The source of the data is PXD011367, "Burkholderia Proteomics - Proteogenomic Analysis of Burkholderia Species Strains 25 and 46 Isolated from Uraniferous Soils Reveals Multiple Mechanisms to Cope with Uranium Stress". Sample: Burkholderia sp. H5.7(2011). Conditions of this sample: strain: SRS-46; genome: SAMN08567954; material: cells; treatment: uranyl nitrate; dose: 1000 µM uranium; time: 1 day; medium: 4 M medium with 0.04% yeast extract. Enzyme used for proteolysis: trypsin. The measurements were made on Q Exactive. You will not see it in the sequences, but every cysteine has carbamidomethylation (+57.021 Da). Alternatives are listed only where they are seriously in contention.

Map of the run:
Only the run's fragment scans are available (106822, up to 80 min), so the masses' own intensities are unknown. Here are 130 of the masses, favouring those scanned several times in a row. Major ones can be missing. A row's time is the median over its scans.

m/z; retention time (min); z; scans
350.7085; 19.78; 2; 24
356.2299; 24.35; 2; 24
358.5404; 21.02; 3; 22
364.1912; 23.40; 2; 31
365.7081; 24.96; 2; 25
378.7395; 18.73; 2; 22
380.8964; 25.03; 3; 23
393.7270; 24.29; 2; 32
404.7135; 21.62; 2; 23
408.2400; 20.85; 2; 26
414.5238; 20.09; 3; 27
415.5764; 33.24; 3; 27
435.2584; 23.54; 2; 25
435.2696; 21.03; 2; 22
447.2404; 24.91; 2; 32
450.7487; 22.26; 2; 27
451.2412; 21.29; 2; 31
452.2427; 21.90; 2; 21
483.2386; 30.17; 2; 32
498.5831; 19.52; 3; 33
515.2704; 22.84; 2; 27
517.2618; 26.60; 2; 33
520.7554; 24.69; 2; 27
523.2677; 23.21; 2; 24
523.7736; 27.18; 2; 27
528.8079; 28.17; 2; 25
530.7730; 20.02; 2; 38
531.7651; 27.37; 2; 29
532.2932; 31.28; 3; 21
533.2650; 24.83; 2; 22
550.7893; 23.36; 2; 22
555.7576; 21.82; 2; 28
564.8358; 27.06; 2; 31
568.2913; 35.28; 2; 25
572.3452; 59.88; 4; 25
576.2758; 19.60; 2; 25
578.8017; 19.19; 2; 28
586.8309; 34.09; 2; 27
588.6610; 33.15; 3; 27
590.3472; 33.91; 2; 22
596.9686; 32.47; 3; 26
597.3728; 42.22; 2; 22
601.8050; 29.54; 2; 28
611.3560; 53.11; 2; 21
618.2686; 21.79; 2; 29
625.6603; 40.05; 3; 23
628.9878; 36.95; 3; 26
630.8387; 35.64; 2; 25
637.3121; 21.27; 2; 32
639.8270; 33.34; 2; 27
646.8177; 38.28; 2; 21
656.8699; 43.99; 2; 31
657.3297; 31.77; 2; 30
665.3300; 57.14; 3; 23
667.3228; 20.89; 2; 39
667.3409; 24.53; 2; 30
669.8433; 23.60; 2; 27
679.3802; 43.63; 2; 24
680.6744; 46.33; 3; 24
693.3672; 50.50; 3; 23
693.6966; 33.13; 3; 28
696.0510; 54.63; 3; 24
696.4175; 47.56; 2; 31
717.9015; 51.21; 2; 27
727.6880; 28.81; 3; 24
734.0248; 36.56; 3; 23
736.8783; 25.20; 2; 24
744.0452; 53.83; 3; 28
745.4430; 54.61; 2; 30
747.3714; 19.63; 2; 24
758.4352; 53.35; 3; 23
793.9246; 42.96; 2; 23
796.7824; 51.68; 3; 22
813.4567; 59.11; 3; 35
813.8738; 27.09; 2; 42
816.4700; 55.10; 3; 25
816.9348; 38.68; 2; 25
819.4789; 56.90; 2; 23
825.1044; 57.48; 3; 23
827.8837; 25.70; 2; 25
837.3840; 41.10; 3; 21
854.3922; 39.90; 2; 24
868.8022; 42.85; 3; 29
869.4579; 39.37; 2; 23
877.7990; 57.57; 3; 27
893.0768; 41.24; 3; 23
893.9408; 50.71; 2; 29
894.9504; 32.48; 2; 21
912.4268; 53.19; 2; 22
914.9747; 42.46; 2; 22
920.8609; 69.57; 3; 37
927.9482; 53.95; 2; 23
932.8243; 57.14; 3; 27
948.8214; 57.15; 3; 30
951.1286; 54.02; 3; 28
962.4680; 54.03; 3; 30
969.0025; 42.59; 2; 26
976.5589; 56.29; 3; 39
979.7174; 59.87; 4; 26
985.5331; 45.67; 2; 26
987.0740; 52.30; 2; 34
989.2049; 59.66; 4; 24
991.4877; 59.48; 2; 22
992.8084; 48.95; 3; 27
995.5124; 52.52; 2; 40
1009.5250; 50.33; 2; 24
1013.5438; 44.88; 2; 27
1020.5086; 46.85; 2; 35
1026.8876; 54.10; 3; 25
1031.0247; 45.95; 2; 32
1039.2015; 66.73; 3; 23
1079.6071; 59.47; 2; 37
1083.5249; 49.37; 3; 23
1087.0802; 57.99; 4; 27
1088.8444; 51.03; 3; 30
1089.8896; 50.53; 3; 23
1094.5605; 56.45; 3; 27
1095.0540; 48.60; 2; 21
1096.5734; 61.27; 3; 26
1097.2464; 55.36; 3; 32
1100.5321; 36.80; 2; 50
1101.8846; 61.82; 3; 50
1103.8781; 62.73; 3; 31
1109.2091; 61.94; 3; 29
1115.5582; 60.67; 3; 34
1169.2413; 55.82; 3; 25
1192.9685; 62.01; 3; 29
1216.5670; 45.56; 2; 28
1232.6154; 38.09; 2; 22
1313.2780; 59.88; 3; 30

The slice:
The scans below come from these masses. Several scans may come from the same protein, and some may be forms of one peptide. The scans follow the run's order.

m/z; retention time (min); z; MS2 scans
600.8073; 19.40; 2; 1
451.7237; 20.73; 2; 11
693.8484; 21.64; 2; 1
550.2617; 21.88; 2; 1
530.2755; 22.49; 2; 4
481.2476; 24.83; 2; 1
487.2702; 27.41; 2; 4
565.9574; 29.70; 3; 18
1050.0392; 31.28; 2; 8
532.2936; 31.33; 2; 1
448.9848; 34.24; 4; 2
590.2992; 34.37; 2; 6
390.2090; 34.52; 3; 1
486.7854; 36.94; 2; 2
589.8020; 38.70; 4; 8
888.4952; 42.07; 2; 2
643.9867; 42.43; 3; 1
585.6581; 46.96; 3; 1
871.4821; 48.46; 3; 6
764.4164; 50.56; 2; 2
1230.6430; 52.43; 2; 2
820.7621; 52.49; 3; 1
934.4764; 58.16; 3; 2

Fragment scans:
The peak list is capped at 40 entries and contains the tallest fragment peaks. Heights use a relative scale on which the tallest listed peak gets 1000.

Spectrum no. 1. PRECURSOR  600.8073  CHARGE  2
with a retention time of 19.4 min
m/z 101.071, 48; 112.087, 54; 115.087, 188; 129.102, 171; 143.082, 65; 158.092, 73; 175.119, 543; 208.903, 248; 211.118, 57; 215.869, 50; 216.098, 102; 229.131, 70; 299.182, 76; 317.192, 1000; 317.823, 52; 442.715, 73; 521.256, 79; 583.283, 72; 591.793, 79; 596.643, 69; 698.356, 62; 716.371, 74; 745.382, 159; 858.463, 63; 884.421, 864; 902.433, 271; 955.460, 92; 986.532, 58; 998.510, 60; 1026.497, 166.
Proposed sequence: AARGENVADAAR (almost certain, 99%)
Source protein: Lytic transglycosylase (CO711_07575, A0AAP4RNX8, Burkholderia cepacia)
Peaks accounted for: 112.087 -> imm R-NH3, 115.087 -> a2, 143.082 -> b2, 158.092 -> y1-NH3, 175.119 -> y1, 229.131 -> y2-NH3, 299.182 -> b3, 317.192 -> y3, 442.715 -> b9++, 521.256 -> y10-NH3++, 698.356 -> b7, 716.371 -> y7, 884.421 -> b9, 902.433 -> y9, 955.460 -> b10, 1026.497 -> b11

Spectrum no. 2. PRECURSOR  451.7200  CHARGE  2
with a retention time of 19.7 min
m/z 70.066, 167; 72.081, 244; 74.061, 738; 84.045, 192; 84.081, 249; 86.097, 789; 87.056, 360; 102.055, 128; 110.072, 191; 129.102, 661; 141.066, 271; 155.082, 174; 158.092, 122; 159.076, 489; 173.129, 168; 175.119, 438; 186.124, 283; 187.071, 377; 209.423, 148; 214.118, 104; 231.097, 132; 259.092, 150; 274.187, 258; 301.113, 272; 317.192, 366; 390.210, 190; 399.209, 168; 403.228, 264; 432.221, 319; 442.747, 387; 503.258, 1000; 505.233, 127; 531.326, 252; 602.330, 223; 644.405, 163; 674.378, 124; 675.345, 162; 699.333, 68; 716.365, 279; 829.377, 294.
Relative to scan 1, this peptide measures about 298.17 Da lighter. Shared peaks include scan 1's y1, y3 and y7.
Proposed sequence: GENVADAAR (almost certain, 99%)
Source protein: Lytic transglycosylase (CO711_07575, A0AAP4RNX8, Burkholderia cepacia)
Peaks accounted for: 72.081 -> imm V, 84.045 -> imm E-H2O, 87.056 -> imm N, 102.055 -> imm E, 158.092 -> y1-NH3, 159.076 -> a2, 175.119 -> y1, 187.071 -> b2, 301.113 -> b3, 317.192 -> y3, 432.221 -> y4, 503.258 -> y5, 602.330 -> y6, 699.333 -> y7-NH3, 716.365 -> y7

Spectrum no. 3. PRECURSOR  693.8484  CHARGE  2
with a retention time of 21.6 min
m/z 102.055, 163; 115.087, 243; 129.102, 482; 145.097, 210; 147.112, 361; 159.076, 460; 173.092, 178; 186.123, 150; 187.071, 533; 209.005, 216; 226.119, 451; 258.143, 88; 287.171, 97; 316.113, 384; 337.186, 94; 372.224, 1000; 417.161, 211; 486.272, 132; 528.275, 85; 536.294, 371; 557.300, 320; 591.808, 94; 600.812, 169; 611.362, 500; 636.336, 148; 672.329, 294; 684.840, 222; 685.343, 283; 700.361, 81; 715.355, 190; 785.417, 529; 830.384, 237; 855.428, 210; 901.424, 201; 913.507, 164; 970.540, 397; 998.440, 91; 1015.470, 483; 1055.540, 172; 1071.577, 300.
Proposed sequence: DAETGKLDANPQK (almost certain, 99%)
Source protein: 3-carboxymuconate cyclase (WJ35_00440, A0A1B4L973, Burkholderia ubonensis)
Peaks accounted for: 102.055 -> imm E, 129.102 -> y1-H2O, 147.112 -> y1, 159.076 -> a2, 186.123 -> internal GK, 187.071 -> b2, 226.119 -> internal PQ, 258.143 -> y2-NH3, 287.171 -> internal TGK, 316.113 -> b3, 372.224 -> y3, 417.161 -> b4, 486.272 -> y4, 536.294 -> y10++, 557.300 -> y5, 591.808 -> y11-H2O++, 600.812 -> y11++, 636.336 -> y12++, 672.329 -> y6, 684.840 -> precursor-H2O++, 685.343 -> precursor-H2O++ iso1, 715.355 -> b7, 785.417 -> y7, 830.384 -> b8, 901.424 -> b9, 913.507 -> y8, 970.540 -> y9, 998.440 -> b10-NH3, 1015.470 -> b10, 1071.577 -> y10

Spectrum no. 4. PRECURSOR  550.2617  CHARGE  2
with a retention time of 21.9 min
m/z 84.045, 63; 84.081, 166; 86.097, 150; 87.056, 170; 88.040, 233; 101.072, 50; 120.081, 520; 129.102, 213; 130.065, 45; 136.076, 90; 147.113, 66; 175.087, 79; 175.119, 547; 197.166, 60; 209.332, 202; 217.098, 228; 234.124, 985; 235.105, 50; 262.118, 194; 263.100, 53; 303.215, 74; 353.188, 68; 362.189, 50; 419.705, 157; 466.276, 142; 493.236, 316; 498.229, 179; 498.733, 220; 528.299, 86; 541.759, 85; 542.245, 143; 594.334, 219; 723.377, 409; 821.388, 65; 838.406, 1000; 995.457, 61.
Proposed sequence: NFDEQYKR (almost certain, 99%)
Source protein: a variant or close relative of Lytic transglycosylase (CO711_07575, A0AAP4RNX8, Burkholderia cepacia)
Peaks accounted for: 84.045 -> imm E-H2O, 84.081 -> imm K-NH3, 87.056 -> a1, 88.040 -> imm D, 101.072 -> imm Q, 120.081 -> imm F, 136.076 -> imm Y, 175.119 -> y1, 234.124 -> a2, 235.105 -> internal FD-CO, 262.118 -> b2, 263.100 -> internal FD, 303.215 -> y2, 353.188 -> y5-H2O++, 362.189 -> y5++, 419.705 -> y6++, 466.276 -> y3, 493.236 -> y7++, 594.334 -> y4, 723.377 -> y5, 821.388 -> y6-NH3, 838.406 -> y6

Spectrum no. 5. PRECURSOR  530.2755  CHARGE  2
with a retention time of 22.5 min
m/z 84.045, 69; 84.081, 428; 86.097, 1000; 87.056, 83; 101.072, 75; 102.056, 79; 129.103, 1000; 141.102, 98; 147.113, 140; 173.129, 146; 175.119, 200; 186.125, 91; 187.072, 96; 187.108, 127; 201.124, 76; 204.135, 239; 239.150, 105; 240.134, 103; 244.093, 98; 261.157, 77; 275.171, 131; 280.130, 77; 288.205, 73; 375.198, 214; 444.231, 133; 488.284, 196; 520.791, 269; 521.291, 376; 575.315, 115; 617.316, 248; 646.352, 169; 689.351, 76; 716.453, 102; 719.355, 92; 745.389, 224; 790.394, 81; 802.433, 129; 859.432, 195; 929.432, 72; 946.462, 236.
Proposed sequence: LSNQEIAER (almost certain, 99%)
Source protein: Lrp/AsnC family transcriptional regulator (C5615_35205, A0A2S8I3M5, Burkholderia cepacia)
Peaks accounted for: 84.045 -> imm E-H2O, 86.097 -> imm L/I, 87.056 -> imm N, 101.072 -> imm Q, 102.056 -> imm E, 173.129 -> a2, 175.119 -> y1, 201.124 -> b2, 375.198 -> y3, 488.284 -> y4, 745.389 -> y6, 859.432 -> y7, 929.432 -> y8-NH3, 946.462 -> y8

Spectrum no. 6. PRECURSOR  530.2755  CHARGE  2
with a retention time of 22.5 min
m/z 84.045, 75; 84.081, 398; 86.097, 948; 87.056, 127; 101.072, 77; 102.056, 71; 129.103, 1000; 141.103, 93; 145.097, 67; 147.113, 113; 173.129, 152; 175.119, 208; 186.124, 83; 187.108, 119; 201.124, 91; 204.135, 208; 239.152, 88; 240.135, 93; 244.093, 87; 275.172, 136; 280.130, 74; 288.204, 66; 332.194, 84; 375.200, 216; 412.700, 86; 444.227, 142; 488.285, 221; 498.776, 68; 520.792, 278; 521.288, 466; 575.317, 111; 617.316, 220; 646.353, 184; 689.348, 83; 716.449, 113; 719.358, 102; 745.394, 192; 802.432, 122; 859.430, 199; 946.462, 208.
The same precursor as scan 5 and at about the same time. Shared peaks include that scan's b2, y1, y3, y4, y7 and y8.
Proposed sequence: LSNQEIAER (almost certain, 99%)
Source protein: Lrp/AsnC family transcriptional regulator (C5615_35205, A0A2S8I3M5, Burkholderia cepacia)
Peaks accounted for: 84.045 -> imm E-H2O, 86.097 -> imm L/I, 87.056 -> imm N, 101.072 -> imm Q, 102.056 -> imm E, 173.129 -> a2, 175.119 -> y1, 201.124 -> b2, 375.200 -> y3, 488.285 -> y4, 859.430 -> y7, 946.462 -> y8

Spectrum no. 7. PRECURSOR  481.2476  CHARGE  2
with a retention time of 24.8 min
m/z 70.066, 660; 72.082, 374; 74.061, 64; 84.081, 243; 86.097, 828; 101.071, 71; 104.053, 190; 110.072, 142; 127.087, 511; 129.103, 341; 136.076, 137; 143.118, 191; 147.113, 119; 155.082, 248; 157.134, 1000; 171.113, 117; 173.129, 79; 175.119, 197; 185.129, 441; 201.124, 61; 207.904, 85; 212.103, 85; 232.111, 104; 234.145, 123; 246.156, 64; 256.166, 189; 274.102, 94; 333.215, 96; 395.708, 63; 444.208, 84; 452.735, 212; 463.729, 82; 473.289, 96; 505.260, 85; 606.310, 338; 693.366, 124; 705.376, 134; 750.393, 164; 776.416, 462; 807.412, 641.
Proposed sequence: GPGGGYNLAR (almost certain, 99%)
Source protein: Rrf2 family transcriptional regulator (VL15_23120, A0A0J5WTT9, Burkholderia cepacia)
Peaks accounted for: 70.066 -> imm P, 86.097 -> imm L/I, 127.087 -> a2, 136.076 -> imm Y, 155.082 -> b2, 157.134 -> internal LA-CO, 175.119 -> y1, 185.129 -> internal LA, 212.103 -> b3, 246.156 -> y2, 452.735 -> y9++, 473.289 -> y4, 693.366 -> y6, 750.393 -> y7, 807.412 -> y8

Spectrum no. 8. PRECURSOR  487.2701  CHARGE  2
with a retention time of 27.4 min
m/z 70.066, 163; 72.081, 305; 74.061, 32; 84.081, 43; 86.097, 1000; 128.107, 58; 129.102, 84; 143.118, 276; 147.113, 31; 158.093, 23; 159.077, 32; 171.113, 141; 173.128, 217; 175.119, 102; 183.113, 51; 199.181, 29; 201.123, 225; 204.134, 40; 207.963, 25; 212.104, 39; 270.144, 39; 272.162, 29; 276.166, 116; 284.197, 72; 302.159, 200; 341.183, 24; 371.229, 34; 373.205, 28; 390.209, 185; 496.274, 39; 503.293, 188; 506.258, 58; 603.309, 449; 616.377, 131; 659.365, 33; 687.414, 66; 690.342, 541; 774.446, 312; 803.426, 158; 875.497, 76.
Proposed sequence: none found

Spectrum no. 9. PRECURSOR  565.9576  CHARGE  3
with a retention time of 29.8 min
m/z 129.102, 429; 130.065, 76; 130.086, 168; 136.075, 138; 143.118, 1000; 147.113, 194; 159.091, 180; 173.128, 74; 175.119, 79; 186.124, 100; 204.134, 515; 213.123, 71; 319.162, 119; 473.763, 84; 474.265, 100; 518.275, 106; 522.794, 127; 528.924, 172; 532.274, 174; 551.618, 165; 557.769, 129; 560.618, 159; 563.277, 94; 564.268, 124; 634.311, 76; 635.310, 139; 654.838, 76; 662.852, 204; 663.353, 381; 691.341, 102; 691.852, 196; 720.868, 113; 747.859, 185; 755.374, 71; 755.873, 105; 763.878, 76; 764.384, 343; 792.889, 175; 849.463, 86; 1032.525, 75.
Proposed sequence: unknown

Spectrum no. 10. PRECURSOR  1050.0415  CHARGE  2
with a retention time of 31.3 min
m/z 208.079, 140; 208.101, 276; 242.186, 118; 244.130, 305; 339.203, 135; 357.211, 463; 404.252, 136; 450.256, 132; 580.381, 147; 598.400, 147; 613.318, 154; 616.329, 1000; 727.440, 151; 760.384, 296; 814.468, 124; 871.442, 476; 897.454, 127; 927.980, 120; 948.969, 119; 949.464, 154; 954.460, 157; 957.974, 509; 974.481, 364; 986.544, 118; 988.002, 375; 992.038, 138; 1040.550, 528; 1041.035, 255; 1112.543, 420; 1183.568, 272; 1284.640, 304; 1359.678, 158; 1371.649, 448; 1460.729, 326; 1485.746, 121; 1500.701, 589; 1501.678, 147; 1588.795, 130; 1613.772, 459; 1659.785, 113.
Proposed sequence: none found
A peptide near this m/z would explain some peaks: LAPSAAQTGTQVTEQPDGSLK (2+), giving 404.252 -> y4, 616.329 -> y6, 974.481 -> y9, 1359.678 -> y13, 1460.729 -> y14

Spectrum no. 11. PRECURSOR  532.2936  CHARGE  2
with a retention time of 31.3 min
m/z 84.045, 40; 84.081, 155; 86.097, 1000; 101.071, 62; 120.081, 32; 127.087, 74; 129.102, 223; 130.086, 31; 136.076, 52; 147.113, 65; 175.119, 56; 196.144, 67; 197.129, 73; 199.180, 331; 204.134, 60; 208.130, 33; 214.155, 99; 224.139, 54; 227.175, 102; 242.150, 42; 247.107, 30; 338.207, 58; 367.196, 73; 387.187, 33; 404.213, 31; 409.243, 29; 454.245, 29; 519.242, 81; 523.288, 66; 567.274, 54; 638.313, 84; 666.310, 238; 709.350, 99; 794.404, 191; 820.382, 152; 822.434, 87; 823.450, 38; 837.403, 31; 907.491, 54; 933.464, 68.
Proposed sequence: QLLAAAEYGK (almost certain, 99%)
Source protein: Lytic transglycosylase (CO711_07575, A0AAP4RNX8, Burkholderia cepacia)
Peaks accounted for: 84.045 -> imm E-H2O, 84.081 -> imm K-NH3, 86.097 -> imm L/I, 101.071 -> a1, 129.102 -> y1-H2O, 130.086 -> y1-NH3, 136.076 -> imm Y, 147.113 -> y1, 199.180 -> internal LL-CO, 204.134 -> y2, 214.155 -> a2, 224.139 -> b2-H2O, 227.175 -> internal LL, 242.150 -> b2, 338.207 -> b3-NH3, 367.196 -> y3, 409.243 -> b4-NH3, 523.288 -> precursor-H2O++, 567.274 -> y5, 638.313 -> y6, 709.350 -> y7, 822.434 -> y8

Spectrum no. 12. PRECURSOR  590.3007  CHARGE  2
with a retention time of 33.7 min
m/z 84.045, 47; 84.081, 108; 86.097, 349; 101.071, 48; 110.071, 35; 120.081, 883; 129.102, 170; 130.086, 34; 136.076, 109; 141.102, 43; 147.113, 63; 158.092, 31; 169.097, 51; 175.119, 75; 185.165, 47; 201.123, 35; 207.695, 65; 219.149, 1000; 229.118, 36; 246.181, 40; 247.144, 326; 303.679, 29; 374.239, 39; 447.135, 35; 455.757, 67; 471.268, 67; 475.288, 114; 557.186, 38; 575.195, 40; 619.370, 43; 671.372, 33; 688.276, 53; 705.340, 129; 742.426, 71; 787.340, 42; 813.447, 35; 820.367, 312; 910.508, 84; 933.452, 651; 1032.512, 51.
Proposed sequence: FVLDDDTQVK (almost certain, 99%)
Source protein: Lytic transglycosylase (CO711_07575, A0AAP4RNX8, Burkholderia cepacia)
Peaks accounted for: 84.045 -> imm Q-NH3, 84.081 -> imm K-NH3, 86.097 -> imm L/I, 101.071 -> imm Q, 120.081 -> imm F, 129.102 -> y1-H2O, 130.086 -> y1-NH3, 147.113 -> y1, 201.123 -> internal LD-CO, 219.149 -> a2, 229.118 -> internal LD, 246.181 -> y2, 247.144 -> b2, 374.239 -> y3, 447.135 -> internal DDDT, 475.288 -> y4, 705.340 -> y6, 820.367 -> y7, 933.452 -> y8, 1032.512 -> y9

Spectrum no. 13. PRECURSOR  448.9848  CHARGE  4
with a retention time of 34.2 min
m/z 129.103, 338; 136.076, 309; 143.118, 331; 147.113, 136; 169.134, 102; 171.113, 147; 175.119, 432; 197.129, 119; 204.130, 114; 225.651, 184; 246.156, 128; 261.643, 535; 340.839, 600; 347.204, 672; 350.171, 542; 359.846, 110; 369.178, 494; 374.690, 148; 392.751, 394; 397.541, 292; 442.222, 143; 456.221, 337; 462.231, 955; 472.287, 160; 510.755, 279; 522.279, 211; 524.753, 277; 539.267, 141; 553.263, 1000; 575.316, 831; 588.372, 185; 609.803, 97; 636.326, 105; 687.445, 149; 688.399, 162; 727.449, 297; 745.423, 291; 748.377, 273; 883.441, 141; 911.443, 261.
Proposed sequence: HLRDPEYHGLLDTAR (almost certain, 99%)
Source protein: ATPase (VL15_32690, A0A0J5WEF2, Burkholderia cepacia)
Peaks accounted for: 136.076 -> imm Y, 143.118 -> internal GL-CO, 171.113 -> internal GL, 175.119 -> y1, 204.130 -> b3++, 246.156 -> y2, 261.643 -> b4++, 347.204 -> y3, 350.171 -> b8+++, 369.178 -> b9+++, 374.690 -> b6++, 456.221 -> b7++, 462.231 -> y4, 522.279 -> b4, 524.753 -> b8++, 553.263 -> b9++, 575.316 -> y5, 609.803 -> b10++, 636.326 -> y11++, 688.399 -> y6, 745.423 -> y7, 748.377 -> b6, 883.441 -> a7, 911.443 -> b7

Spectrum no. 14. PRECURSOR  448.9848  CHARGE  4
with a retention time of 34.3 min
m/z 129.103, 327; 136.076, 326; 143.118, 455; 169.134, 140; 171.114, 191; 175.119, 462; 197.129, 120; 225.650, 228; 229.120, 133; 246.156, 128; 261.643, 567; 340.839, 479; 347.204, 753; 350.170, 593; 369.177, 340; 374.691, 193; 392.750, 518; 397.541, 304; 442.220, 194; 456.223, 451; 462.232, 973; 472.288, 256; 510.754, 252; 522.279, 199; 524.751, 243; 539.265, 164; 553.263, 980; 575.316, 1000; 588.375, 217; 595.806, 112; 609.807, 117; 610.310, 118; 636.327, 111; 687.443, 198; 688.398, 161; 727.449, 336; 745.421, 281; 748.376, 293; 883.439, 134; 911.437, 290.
The same precursor as scan 13 and at about the same time. The peaks in common include that scan's y1, y2, y3, y4, y5, y6, y7 and y11++.
Proposed sequence: HLRDPEYHGLLDTAR (almost certain, 99%)
Source protein: ATPase (VL15_32690, A0A0J5WEF2, Burkholderia cepacia)
Peaks accounted for: 136.076 -> imm Y, 143.118 -> internal GL-CO, 171.114 -> internal GL, 175.119 -> y1, 229.120 -> internal LD, 246.156 -> y2, 261.643 -> b4++, 347.204 -> y3, 350.170 -> b8+++, 369.177 -> b9+++, 374.691 -> b6++, 456.223 -> b7++, 462.232 -> y4, 522.279 -> b4, 524.751 -> b8++, 553.263 -> b9++, 575.316 -> y5, 609.807 -> b10++, 610.310 -> b10++ iso1, 636.327 -> y11++, 688.398 -> y6, 745.421 -> y7, 748.376 -> b6, 883.439 -> a7, 911.437 -> b7

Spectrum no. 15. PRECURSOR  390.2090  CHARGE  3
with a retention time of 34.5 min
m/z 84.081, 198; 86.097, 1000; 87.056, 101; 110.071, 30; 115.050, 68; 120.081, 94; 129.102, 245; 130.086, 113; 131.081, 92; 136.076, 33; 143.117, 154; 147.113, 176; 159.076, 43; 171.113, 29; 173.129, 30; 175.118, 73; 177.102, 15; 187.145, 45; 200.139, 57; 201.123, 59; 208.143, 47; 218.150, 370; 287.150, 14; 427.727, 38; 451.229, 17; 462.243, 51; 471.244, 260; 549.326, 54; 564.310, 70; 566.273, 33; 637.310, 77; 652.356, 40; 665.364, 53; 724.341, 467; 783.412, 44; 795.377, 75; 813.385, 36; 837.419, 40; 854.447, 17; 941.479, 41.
Proposed sequence: GGISAFRFDAK (almost certain, 99%)
Source protein: 3-carboxymuconate cyclase (WJ35_00440, A0A1B4L973, Burkholderia ubonensis)
Peaks accounted for: 84.081 -> imm K-NH3, 86.097 -> imm L/I, 87.056 -> a2, 115.050 -> b2, 120.081 -> imm F, 129.102 -> y1-H2O, 130.086 -> y1-NH3, 131.081 -> internal SA-CO, 143.117 -> internal GI-CO, 147.113 -> y1, 159.076 -> internal SA, 171.113 -> internal GI, 200.139 -> a3, 201.123 -> y2-NH3, 218.150 -> y2, 427.727 -> y7++, 462.243 -> internal SAFR, 471.244 -> y8++, 566.273 -> internal FRFD, 783.412 -> y6, 837.419 -> y7-NH3, 854.447 -> y7, 941.479 -> y8

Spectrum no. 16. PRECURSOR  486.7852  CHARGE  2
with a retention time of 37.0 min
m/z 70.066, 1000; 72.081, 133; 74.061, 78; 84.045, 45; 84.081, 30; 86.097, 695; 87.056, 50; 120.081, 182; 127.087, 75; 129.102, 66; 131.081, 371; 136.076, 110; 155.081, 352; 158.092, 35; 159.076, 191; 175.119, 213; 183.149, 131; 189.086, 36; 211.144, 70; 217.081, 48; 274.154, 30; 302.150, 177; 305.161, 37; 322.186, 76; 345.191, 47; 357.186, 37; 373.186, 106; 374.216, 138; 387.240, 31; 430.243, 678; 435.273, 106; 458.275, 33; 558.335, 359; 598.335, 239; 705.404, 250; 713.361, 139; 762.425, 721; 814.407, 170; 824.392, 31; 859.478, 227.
Proposed sequence: IPGFALAQR (almost certain, 99%)
Source protein: Lytic transglycosylase (CO711_07575, A0AAP4RNX8, Burkholderia cepacia)
Peaks accounted for: 70.066 -> imm P, 84.045 -> imm Q-NH3, 86.097 -> imm L/I, 120.081 -> imm F, 127.087 -> internal PG-CO, 155.081 -> internal PG, 158.092 -> y1-NH3, 175.119 -> y1, 183.149 -> a2, 211.144 -> b2, 302.150 -> internal PGF, 357.186 -> y3-NH3, 373.186 -> internal PGFA, 374.216 -> y3, 430.243 -> y8++, 558.335 -> y5, 705.404 -> y6, 762.425 -> y7, 859.478 -> y8

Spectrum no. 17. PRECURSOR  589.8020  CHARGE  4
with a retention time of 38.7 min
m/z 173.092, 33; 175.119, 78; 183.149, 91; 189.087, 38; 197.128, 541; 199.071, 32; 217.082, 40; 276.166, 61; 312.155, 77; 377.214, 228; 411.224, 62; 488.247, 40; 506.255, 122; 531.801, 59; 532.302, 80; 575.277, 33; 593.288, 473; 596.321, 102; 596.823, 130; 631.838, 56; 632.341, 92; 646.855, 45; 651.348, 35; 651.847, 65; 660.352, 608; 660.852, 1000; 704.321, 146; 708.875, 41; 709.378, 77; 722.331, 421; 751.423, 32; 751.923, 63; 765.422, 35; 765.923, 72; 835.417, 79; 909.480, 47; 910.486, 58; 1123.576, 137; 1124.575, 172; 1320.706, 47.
Proposed sequence: unassigned

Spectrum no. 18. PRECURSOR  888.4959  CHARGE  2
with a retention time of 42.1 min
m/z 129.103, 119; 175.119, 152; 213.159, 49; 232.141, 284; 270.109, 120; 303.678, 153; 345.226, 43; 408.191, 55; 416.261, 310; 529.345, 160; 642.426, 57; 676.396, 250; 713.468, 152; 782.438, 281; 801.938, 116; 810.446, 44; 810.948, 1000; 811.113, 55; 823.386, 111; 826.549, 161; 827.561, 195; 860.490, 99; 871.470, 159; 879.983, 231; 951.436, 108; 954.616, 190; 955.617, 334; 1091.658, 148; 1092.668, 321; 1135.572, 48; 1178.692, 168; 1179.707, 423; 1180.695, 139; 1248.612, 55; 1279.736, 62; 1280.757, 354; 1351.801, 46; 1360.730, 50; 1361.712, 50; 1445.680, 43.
Proposed sequence: GVGPDATSHQLALIALGR (almost certain, 99%)
Source protein: Lytic transglycosylase (CO711_07575, A0AAP4RNX8, Burkholderia cepacia)
Peaks accounted for: 129.103 -> a2, 175.119 -> y1, 232.141 -> y2, 270.109 -> internal GPD, 345.226 -> y3, 408.191 -> b5-H2O, 416.261 -> y4, 529.345 -> y5, 642.426 -> y6, 713.468 -> y7, 801.938 -> y16-NH3++, 810.446 -> y16++, 826.549 -> y8, 879.983 -> precursor-NH3++, 954.616 -> y9, 1091.658 -> y10, 1178.692 -> y11, 1279.736 -> y12, 1360.730 -> b14

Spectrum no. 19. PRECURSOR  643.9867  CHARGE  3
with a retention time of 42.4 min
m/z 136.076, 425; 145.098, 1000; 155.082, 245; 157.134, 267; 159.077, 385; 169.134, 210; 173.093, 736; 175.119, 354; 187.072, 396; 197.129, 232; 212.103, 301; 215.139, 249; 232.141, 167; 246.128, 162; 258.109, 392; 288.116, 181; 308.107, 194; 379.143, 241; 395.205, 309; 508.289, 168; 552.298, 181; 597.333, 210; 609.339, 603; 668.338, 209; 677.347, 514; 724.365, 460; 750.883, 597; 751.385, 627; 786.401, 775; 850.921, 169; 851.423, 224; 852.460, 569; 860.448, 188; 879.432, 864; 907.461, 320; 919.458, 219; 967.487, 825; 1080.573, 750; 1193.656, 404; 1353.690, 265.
Proposed sequence: ATGEAFCLLDKDTLYGR (almost certain, 99%)
Source protein: ATPase (VL15_32690, A0A0J5WEF2, Burkholderia cepacia)
Peaks accounted for: 136.076 -> imm Y, 145.098 -> a2, 155.082 -> b2-H2O, 159.077 -> internal TG, 173.093 -> b2, 175.119 -> y1, 187.072 -> internal GE, 197.129 -> internal TL-H2O, 212.103 -> b3-H2O, 215.139 -> internal TL, 232.141 -> y2, 258.109 -> internal GEA, 308.107 -> internal FC, 379.143 -> internal AFC, 395.205 -> y3, 508.289 -> y4, 597.333 -> y10++, 609.339 -> y5, 668.338 -> y11-H2O++, 677.347 -> y11++, 724.365 -> y6, 750.883 -> y12++, 751.385 -> y12++ iso1, 786.401 -> y13++, 850.921 -> y14++, 851.423 -> y14++ iso1, 852.460 -> y7, 879.432 -> y15++, 967.487 -> y8, 1080.573 -> y9, 1193.656 -> y10, 1353.690 -> y11

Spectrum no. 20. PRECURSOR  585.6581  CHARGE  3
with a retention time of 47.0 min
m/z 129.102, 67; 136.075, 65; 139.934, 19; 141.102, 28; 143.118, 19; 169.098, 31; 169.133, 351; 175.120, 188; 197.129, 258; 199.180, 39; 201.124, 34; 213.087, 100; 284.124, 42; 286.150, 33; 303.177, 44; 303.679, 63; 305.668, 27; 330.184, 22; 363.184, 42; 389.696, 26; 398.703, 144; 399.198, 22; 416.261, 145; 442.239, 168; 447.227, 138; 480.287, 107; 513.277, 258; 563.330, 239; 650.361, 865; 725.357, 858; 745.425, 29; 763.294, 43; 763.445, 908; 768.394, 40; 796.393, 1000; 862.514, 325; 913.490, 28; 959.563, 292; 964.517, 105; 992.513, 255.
Proposed sequence: ARVDAPDAPVLSFLQR (almost certain, 99%)
Source protein: a variant or close relative of Lytic transglycosylase (CO711_07575, A0AAP4RNX8, Burkholderia cepacia)
Peaks accounted for: 141.102 -> internal AP-CO, 169.098 -> internal AP, 169.133 -> internal PV-CO, 175.120 -> y1, 197.129 -> internal PV, 201.124 -> internal LS, 213.087 -> internal PD, 284.124 -> internal DAP, 286.150 -> y2-NH3, 303.177 -> y2, 305.668 -> b6++, 363.184 -> b7++, 389.696 -> b8-H2O++, 398.703 -> b8++, 416.261 -> y3, 442.239 -> b4, 447.227 -> b9++, 480.287 -> y8++, 513.277 -> b5, 563.330 -> y4, 650.361 -> y5, 725.357 -> b7, 763.445 -> y6, 768.394 -> a8, 796.393 -> b8, 862.514 -> y7, 959.563 -> y8, 964.517 -> a10, 992.513 -> b10

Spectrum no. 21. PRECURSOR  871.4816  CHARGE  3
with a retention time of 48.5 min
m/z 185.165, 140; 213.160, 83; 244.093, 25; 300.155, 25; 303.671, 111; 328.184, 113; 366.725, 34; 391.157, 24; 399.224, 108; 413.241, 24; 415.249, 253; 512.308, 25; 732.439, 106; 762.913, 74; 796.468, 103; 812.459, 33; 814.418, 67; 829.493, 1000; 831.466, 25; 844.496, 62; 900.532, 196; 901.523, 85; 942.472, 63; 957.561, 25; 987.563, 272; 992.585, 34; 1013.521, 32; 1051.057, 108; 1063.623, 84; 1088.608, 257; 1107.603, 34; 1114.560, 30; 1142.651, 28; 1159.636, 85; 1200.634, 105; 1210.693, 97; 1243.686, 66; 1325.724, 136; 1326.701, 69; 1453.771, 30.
Proposed sequence: no reliable match

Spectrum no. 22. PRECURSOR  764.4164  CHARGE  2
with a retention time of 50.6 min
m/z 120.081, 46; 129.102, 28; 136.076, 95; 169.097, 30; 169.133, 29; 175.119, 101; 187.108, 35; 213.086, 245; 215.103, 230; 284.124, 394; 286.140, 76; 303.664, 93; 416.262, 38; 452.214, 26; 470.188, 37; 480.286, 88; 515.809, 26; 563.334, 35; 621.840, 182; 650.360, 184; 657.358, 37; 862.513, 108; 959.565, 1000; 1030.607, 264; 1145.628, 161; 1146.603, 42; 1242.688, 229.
Compared with scan 20, the neutral mass is about 227.13 Da lighter. The peaks in common include scan 20's y1, y3, y4, y5, y7, y8 and y8++. Moved by the same mass: that scan's b4 to 215.103 (b2 here), b5 to 286.140 (b3 here).
Proposed sequence: VDAPDAPVLSFLQR (almost certain, 99%)
Source protein: a variant or close relative of Lytic transglycosylase (CO711_07575, A0AAP4RNX8, Burkholderia cepacia)
Peaks accounted for: 120.081 -> imm F, 169.097 -> internal AP, 175.119 -> y1, 187.108 -> a2, 213.086 -> internal PD, 215.103 -> b2, 284.124 -> internal DAP, 286.140 -> b3, 416.262 -> y3, 480.286 -> y8++, 515.809 -> y9++, 563.334 -> y4, 621.840 -> y11++, 650.360 -> y5, 657.358 -> y12++, 862.513 -> y7, 959.565 -> y8, 1030.607 -> y9, 1145.628 -> y10, 1242.688 -> y11

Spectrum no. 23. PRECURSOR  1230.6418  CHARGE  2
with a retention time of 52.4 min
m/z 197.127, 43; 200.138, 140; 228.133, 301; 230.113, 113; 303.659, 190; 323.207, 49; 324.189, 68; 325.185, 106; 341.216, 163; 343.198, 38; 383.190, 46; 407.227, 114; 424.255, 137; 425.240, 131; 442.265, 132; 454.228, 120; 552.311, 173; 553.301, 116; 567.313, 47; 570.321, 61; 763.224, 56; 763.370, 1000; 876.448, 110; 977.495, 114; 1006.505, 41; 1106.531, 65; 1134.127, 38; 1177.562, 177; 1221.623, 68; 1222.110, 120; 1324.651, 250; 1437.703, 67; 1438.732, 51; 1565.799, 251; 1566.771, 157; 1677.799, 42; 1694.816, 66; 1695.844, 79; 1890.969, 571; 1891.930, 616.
Proposed sequence: QVLTQPVEGAIFAETIPFNETR (almost certain, 99%)
Source protein: Lytic transglycosylase (CO711_07575, A0AAP4RNX8, Burkholderia cepacia)
Peaks accounted for: 197.127 -> internal PV, 200.138 -> a2, 228.133 -> b2, 230.113 -> internal TQ, 323.207 -> b3-H2O, 324.189 -> b3-NH3, 325.185 -> internal QPV, 341.216 -> b3, 343.198 -> internal LTQ, 383.190 -> internal PVEG, 424.255 -> b4-H2O, 425.240 -> b4-NH3, 442.265 -> b4, 454.228 -> internal QPVE, 552.311 -> b5-H2O, 553.301 -> b5-NH3, 567.313 -> internal PVEGAI, 570.321 -> b5, 763.370 -> y6, 876.448 -> y7, 977.495 -> y8, 1006.505 -> b10-NH3, 1106.531 -> y9, 1177.562 -> y10, 1221.623 -> precursor-H2O++, 1222.110 -> precursor-NH3++, 1324.651 -> y11, 1437.703 -> y12, 1565.799 -> y14, 1677.799 -> y15-NH3, 1694.816 -> y15, 1890.969 -> y17

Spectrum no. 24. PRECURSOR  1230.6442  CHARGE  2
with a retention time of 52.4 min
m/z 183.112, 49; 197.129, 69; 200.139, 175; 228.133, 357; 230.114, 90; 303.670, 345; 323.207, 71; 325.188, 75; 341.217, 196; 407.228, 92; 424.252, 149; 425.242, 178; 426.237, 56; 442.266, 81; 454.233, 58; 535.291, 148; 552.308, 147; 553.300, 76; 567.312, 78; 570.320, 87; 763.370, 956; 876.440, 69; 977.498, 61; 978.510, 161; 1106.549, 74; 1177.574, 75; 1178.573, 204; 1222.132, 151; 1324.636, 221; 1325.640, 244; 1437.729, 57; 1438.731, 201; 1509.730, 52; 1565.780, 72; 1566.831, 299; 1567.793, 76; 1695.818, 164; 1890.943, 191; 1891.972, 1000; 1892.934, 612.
The same precursor as scan 23 and at about the same time. The peaks in common include that scan's y7, y8, y9, y10, y11, y12, y14 and y17.
Proposed sequence: QVLTQPVEGAIFAETIPFNETR (almost certain, 99%)
Source protein: Lytic transglycosylase (CO711_07575, A0AAP4RNX8, Burkholderia cepacia)
Peaks accounted for: 197.129 -> internal PV, 200.139 -> a2, 228.133 -> b2, 230.114 -> internal TQ, 323.207 -> b3-H2O, 341.217 -> b3, 424.252 -> b4-H2O, 425.242 -> b4-NH3, 442.266 -> b4, 552.308 -> b5-H2O, 553.300 -> b5-NH3, 567.312 -> internal PVEGAI, 570.320 -> b5, 763.370 -> y6, 876.440 -> y7, 977.498 -> y8, 1106.549 -> y9, 1177.574 -> y10, 1222.132 -> precursor-NH3++, 1324.636 -> y11, 1325.640 -> y11 iso1, 1437.729 -> y12, 1565.780 -> y14, 1567.793 -> b15-NH3, 1890.943 -> y17

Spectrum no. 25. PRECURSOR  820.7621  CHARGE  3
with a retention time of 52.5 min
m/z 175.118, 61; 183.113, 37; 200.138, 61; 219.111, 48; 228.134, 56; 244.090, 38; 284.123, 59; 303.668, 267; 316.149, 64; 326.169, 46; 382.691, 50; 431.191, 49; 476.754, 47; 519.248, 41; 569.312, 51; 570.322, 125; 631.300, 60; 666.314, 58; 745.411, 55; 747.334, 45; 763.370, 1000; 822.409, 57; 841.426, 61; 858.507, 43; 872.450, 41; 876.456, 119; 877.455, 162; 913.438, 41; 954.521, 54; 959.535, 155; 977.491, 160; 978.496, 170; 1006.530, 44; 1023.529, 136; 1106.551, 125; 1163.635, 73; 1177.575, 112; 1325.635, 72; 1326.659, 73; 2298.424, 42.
The same neutral mass as scan 23, in a different charge state and at about the same time. Recurring here: that scan's b2, b5, y6, y7, y8, y9 and y10.
Proposed sequence: QVLTQPVEGAIFAETIPFNETR (almost certain, 99%)
Source protein: Lytic transglycosylase (CO711_07575, A0AAP4RNX8, Burkholderia cepacia)
Peaks accounted for: 175.118 -> y1, 200.138 -> a2, 219.111 -> internal FA, 228.134 -> b2, 244.090 -> internal NE, 326.169 -> internal PVE, 519.248 -> y4, 570.322 -> b5, 666.314 -> y5, 763.370 -> y6, 876.456 -> y7, 977.491 -> y8, 978.496 -> y8 iso1, 1006.530 -> b10-NH3, 1023.529 -> b10, 1106.551 -> y9, 1177.575 -> y10

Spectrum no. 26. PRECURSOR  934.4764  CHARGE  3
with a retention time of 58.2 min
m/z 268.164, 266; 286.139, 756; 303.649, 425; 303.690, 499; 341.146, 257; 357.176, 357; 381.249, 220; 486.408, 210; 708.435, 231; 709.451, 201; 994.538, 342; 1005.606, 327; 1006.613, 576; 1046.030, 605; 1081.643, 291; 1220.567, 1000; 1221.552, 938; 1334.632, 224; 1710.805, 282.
Proposed sequence: unassigned

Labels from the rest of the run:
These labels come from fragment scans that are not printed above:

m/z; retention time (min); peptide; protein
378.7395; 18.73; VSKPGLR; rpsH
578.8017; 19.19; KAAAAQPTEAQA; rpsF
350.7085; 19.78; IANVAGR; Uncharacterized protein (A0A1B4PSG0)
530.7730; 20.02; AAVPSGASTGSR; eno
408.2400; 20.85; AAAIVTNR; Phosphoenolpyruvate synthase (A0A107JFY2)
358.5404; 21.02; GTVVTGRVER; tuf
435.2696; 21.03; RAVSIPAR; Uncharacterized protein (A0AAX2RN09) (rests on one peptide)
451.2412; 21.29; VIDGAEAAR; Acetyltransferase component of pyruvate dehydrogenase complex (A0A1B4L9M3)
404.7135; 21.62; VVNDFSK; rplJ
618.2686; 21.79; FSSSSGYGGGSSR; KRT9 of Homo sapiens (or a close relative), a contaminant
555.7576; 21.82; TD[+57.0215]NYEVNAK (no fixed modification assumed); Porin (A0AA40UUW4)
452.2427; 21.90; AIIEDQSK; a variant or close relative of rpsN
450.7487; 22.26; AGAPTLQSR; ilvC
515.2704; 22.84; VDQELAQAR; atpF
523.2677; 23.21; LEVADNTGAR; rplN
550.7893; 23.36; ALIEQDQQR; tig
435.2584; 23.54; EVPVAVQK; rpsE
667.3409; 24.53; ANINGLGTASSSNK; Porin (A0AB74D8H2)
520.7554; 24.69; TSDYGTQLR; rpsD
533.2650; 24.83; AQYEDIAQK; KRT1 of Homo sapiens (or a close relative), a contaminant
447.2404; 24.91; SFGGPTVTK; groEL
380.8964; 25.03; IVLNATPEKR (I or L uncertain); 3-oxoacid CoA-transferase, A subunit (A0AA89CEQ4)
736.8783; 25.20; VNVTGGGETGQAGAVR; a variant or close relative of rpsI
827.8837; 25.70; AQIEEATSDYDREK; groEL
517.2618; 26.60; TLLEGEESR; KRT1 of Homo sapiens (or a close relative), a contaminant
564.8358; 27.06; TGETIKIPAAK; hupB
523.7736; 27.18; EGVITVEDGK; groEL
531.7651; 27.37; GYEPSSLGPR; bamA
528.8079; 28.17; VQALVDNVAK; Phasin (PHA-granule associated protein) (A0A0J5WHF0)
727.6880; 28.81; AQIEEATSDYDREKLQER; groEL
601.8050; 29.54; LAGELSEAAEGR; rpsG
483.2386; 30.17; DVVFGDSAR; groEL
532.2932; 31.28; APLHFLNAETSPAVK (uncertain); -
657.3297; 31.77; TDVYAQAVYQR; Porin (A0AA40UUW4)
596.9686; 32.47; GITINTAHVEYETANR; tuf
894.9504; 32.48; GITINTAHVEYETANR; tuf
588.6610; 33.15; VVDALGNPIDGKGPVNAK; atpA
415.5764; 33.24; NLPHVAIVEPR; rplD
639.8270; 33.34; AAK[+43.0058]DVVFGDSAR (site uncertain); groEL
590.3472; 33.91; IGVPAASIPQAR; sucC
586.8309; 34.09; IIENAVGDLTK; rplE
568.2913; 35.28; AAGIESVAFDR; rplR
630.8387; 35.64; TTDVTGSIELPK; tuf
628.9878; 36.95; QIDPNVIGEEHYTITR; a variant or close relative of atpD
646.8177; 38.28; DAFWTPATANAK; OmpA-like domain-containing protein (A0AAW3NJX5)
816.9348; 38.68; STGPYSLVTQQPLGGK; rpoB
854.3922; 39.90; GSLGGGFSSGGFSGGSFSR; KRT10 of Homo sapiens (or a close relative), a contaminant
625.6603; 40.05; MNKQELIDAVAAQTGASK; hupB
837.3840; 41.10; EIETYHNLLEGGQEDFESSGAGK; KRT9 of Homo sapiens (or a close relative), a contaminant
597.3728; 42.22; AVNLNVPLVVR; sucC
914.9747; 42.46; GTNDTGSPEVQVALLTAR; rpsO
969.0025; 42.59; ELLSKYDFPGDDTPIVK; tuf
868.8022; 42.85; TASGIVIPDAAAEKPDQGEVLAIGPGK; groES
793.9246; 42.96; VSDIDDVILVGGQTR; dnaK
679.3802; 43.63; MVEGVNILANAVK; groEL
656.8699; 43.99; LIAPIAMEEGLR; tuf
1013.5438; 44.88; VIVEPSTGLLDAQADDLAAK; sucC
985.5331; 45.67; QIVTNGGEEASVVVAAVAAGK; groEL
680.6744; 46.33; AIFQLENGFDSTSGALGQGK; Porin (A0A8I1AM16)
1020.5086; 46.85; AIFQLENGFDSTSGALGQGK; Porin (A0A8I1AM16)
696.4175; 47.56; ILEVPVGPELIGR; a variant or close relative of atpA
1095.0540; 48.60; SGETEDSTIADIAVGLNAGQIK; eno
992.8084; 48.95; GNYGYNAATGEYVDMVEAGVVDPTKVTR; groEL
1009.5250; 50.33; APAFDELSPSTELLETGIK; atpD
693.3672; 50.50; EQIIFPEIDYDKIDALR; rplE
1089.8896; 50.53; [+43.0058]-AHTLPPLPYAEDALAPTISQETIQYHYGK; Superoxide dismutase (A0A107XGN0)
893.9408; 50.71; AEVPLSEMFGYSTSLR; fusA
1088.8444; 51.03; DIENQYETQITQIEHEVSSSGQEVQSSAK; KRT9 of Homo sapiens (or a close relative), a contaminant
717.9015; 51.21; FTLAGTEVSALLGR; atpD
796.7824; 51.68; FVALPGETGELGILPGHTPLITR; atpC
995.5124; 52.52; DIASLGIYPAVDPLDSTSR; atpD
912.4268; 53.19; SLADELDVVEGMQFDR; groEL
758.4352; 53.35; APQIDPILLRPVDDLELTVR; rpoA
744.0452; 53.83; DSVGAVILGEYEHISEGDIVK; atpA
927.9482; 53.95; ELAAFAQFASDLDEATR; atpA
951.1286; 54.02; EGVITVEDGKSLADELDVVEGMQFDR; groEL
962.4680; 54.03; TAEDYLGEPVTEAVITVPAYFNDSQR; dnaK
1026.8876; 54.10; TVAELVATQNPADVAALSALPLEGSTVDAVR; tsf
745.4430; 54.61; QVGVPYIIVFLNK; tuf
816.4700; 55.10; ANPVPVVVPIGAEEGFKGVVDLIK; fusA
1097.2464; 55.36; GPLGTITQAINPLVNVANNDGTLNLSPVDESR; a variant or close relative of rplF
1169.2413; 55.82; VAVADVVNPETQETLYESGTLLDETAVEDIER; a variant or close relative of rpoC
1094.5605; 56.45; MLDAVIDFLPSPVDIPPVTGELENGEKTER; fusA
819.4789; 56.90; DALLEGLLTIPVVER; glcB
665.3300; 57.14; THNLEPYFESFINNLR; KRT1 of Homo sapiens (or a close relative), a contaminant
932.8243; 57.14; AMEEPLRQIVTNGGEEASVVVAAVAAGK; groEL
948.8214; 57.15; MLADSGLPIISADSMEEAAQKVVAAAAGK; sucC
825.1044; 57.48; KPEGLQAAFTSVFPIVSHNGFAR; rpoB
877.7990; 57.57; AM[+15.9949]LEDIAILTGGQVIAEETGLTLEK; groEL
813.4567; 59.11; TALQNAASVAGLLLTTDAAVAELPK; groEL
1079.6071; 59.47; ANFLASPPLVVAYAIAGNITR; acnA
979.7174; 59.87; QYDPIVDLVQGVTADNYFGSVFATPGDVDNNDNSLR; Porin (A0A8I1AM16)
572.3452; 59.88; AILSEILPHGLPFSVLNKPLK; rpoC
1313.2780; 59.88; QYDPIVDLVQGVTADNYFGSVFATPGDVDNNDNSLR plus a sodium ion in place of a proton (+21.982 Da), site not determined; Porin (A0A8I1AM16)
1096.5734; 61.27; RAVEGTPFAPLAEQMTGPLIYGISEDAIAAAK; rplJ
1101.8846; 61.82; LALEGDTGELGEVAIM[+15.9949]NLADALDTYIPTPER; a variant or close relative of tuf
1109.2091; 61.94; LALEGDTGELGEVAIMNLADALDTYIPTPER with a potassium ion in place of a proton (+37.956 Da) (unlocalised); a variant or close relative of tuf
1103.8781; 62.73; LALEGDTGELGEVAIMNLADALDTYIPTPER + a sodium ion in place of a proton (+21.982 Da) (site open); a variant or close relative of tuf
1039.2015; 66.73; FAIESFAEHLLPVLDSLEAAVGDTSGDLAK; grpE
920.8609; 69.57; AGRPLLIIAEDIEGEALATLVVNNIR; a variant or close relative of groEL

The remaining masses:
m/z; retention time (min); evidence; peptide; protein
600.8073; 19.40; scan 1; AARGENVADAAR; Lytic transglycosylase (A0AAP4RNX8)
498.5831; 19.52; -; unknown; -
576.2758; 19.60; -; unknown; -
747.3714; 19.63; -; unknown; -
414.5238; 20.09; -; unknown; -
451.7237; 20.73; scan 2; GENVADAAR; Lytic transglycosylase (A0AAP4RNX8)
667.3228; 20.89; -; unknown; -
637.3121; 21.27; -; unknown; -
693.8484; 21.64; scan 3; DAETGKLDANPQK; 3-carboxymuconate cyclase (A0A1B4L973)
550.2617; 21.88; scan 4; NFDEQYKR; a variant or close relative of Lytic transglycosylase (A0AAP4RNX8)
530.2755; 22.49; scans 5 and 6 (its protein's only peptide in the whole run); LSNQEIAER; Lrp/AsnC family transcriptional regulator (A0A2S8I3M5) (rests on one peptide)
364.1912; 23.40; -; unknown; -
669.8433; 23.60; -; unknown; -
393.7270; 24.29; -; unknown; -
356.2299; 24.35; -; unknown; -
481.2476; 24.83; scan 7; GPGGGYNLAR; Rrf2 family transcriptional regulator (A0A0J5WTT9)
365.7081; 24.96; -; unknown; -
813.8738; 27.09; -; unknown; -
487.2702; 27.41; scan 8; unknown; -
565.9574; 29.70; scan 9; unknown; -
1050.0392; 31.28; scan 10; unknown; -
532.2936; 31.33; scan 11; QLLAAAEYGK; Lytic transglycosylase (A0AAP4RNX8)
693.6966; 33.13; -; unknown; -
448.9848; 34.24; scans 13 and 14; HLRDPEYHGLLDTAR; ATPase (A0A0J5WEF2)
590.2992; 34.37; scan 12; FVLDDDTQVK; Lytic transglycosylase (A0AAP4RNX8)
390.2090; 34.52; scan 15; GGISAFRFDAK; 3-carboxymuconate cyclase (A0A1B4L973)
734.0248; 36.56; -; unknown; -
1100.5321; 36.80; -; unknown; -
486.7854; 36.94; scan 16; IPGFALAQR; Lytic transglycosylase (A0AAP4RNX8)
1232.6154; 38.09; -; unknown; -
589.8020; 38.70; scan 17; unknown; -
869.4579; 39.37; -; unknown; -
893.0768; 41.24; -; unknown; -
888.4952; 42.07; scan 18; GVGPDATSHQLALIALGR; Lytic transglycosylase (A0AAP4RNX8)
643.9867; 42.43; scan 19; ATGEAFCLLDKDTLYGR; ATPase (A0A0J5WEF2)
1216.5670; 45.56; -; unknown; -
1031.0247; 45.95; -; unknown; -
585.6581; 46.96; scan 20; ARVDAPDAPVLSFLQR; a variant or close relative of Lytic transglycosylase (A0AAP4RNX8)
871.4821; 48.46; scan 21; unknown; -
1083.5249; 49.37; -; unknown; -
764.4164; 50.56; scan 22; VDAPDAPVLSFLQR; a variant or close relative of Lytic transglycosylase (A0AAP4RNX8)
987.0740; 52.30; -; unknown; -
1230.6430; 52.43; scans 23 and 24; QVLTQPVEGAIFAETIPFNETR; Lytic transglycosylase (A0AAP4RNX8)
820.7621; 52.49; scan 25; QVLTQPVEGAIFAETIPFNETR; Lytic transglycosylase (A0AAP4RNX8)
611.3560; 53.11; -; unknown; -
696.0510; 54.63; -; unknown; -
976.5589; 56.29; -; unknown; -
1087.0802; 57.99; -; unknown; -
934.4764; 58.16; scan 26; unknown; -
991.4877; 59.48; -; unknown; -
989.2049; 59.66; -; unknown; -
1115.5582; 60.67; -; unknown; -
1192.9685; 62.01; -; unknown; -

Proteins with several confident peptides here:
- Scans 1, 2, 4, 11, 12, 16, 18, 20, 22, 23, 24 and 25: 10 peptides of Lytic transglycosylase (CO711_07575, A0AAP4RNX8, Burkholderia cepacia) or of its close relatives.
- Scans 3 and 15: 2 peptides of 3-carboxymuconate cyclase (WJ35_00440, A0A1B4L973, Burkholderia ubonensis). These scans cover residues 97-107 and 365-377 of its 392 residues.
- Scans 13, 14 and 19: 2 peptides of ATPase (VL15_32690, A0A0J5WEF2, Burkholderia cepacia). These scans cover residues 29-45 and 69-83 of its 205 residues.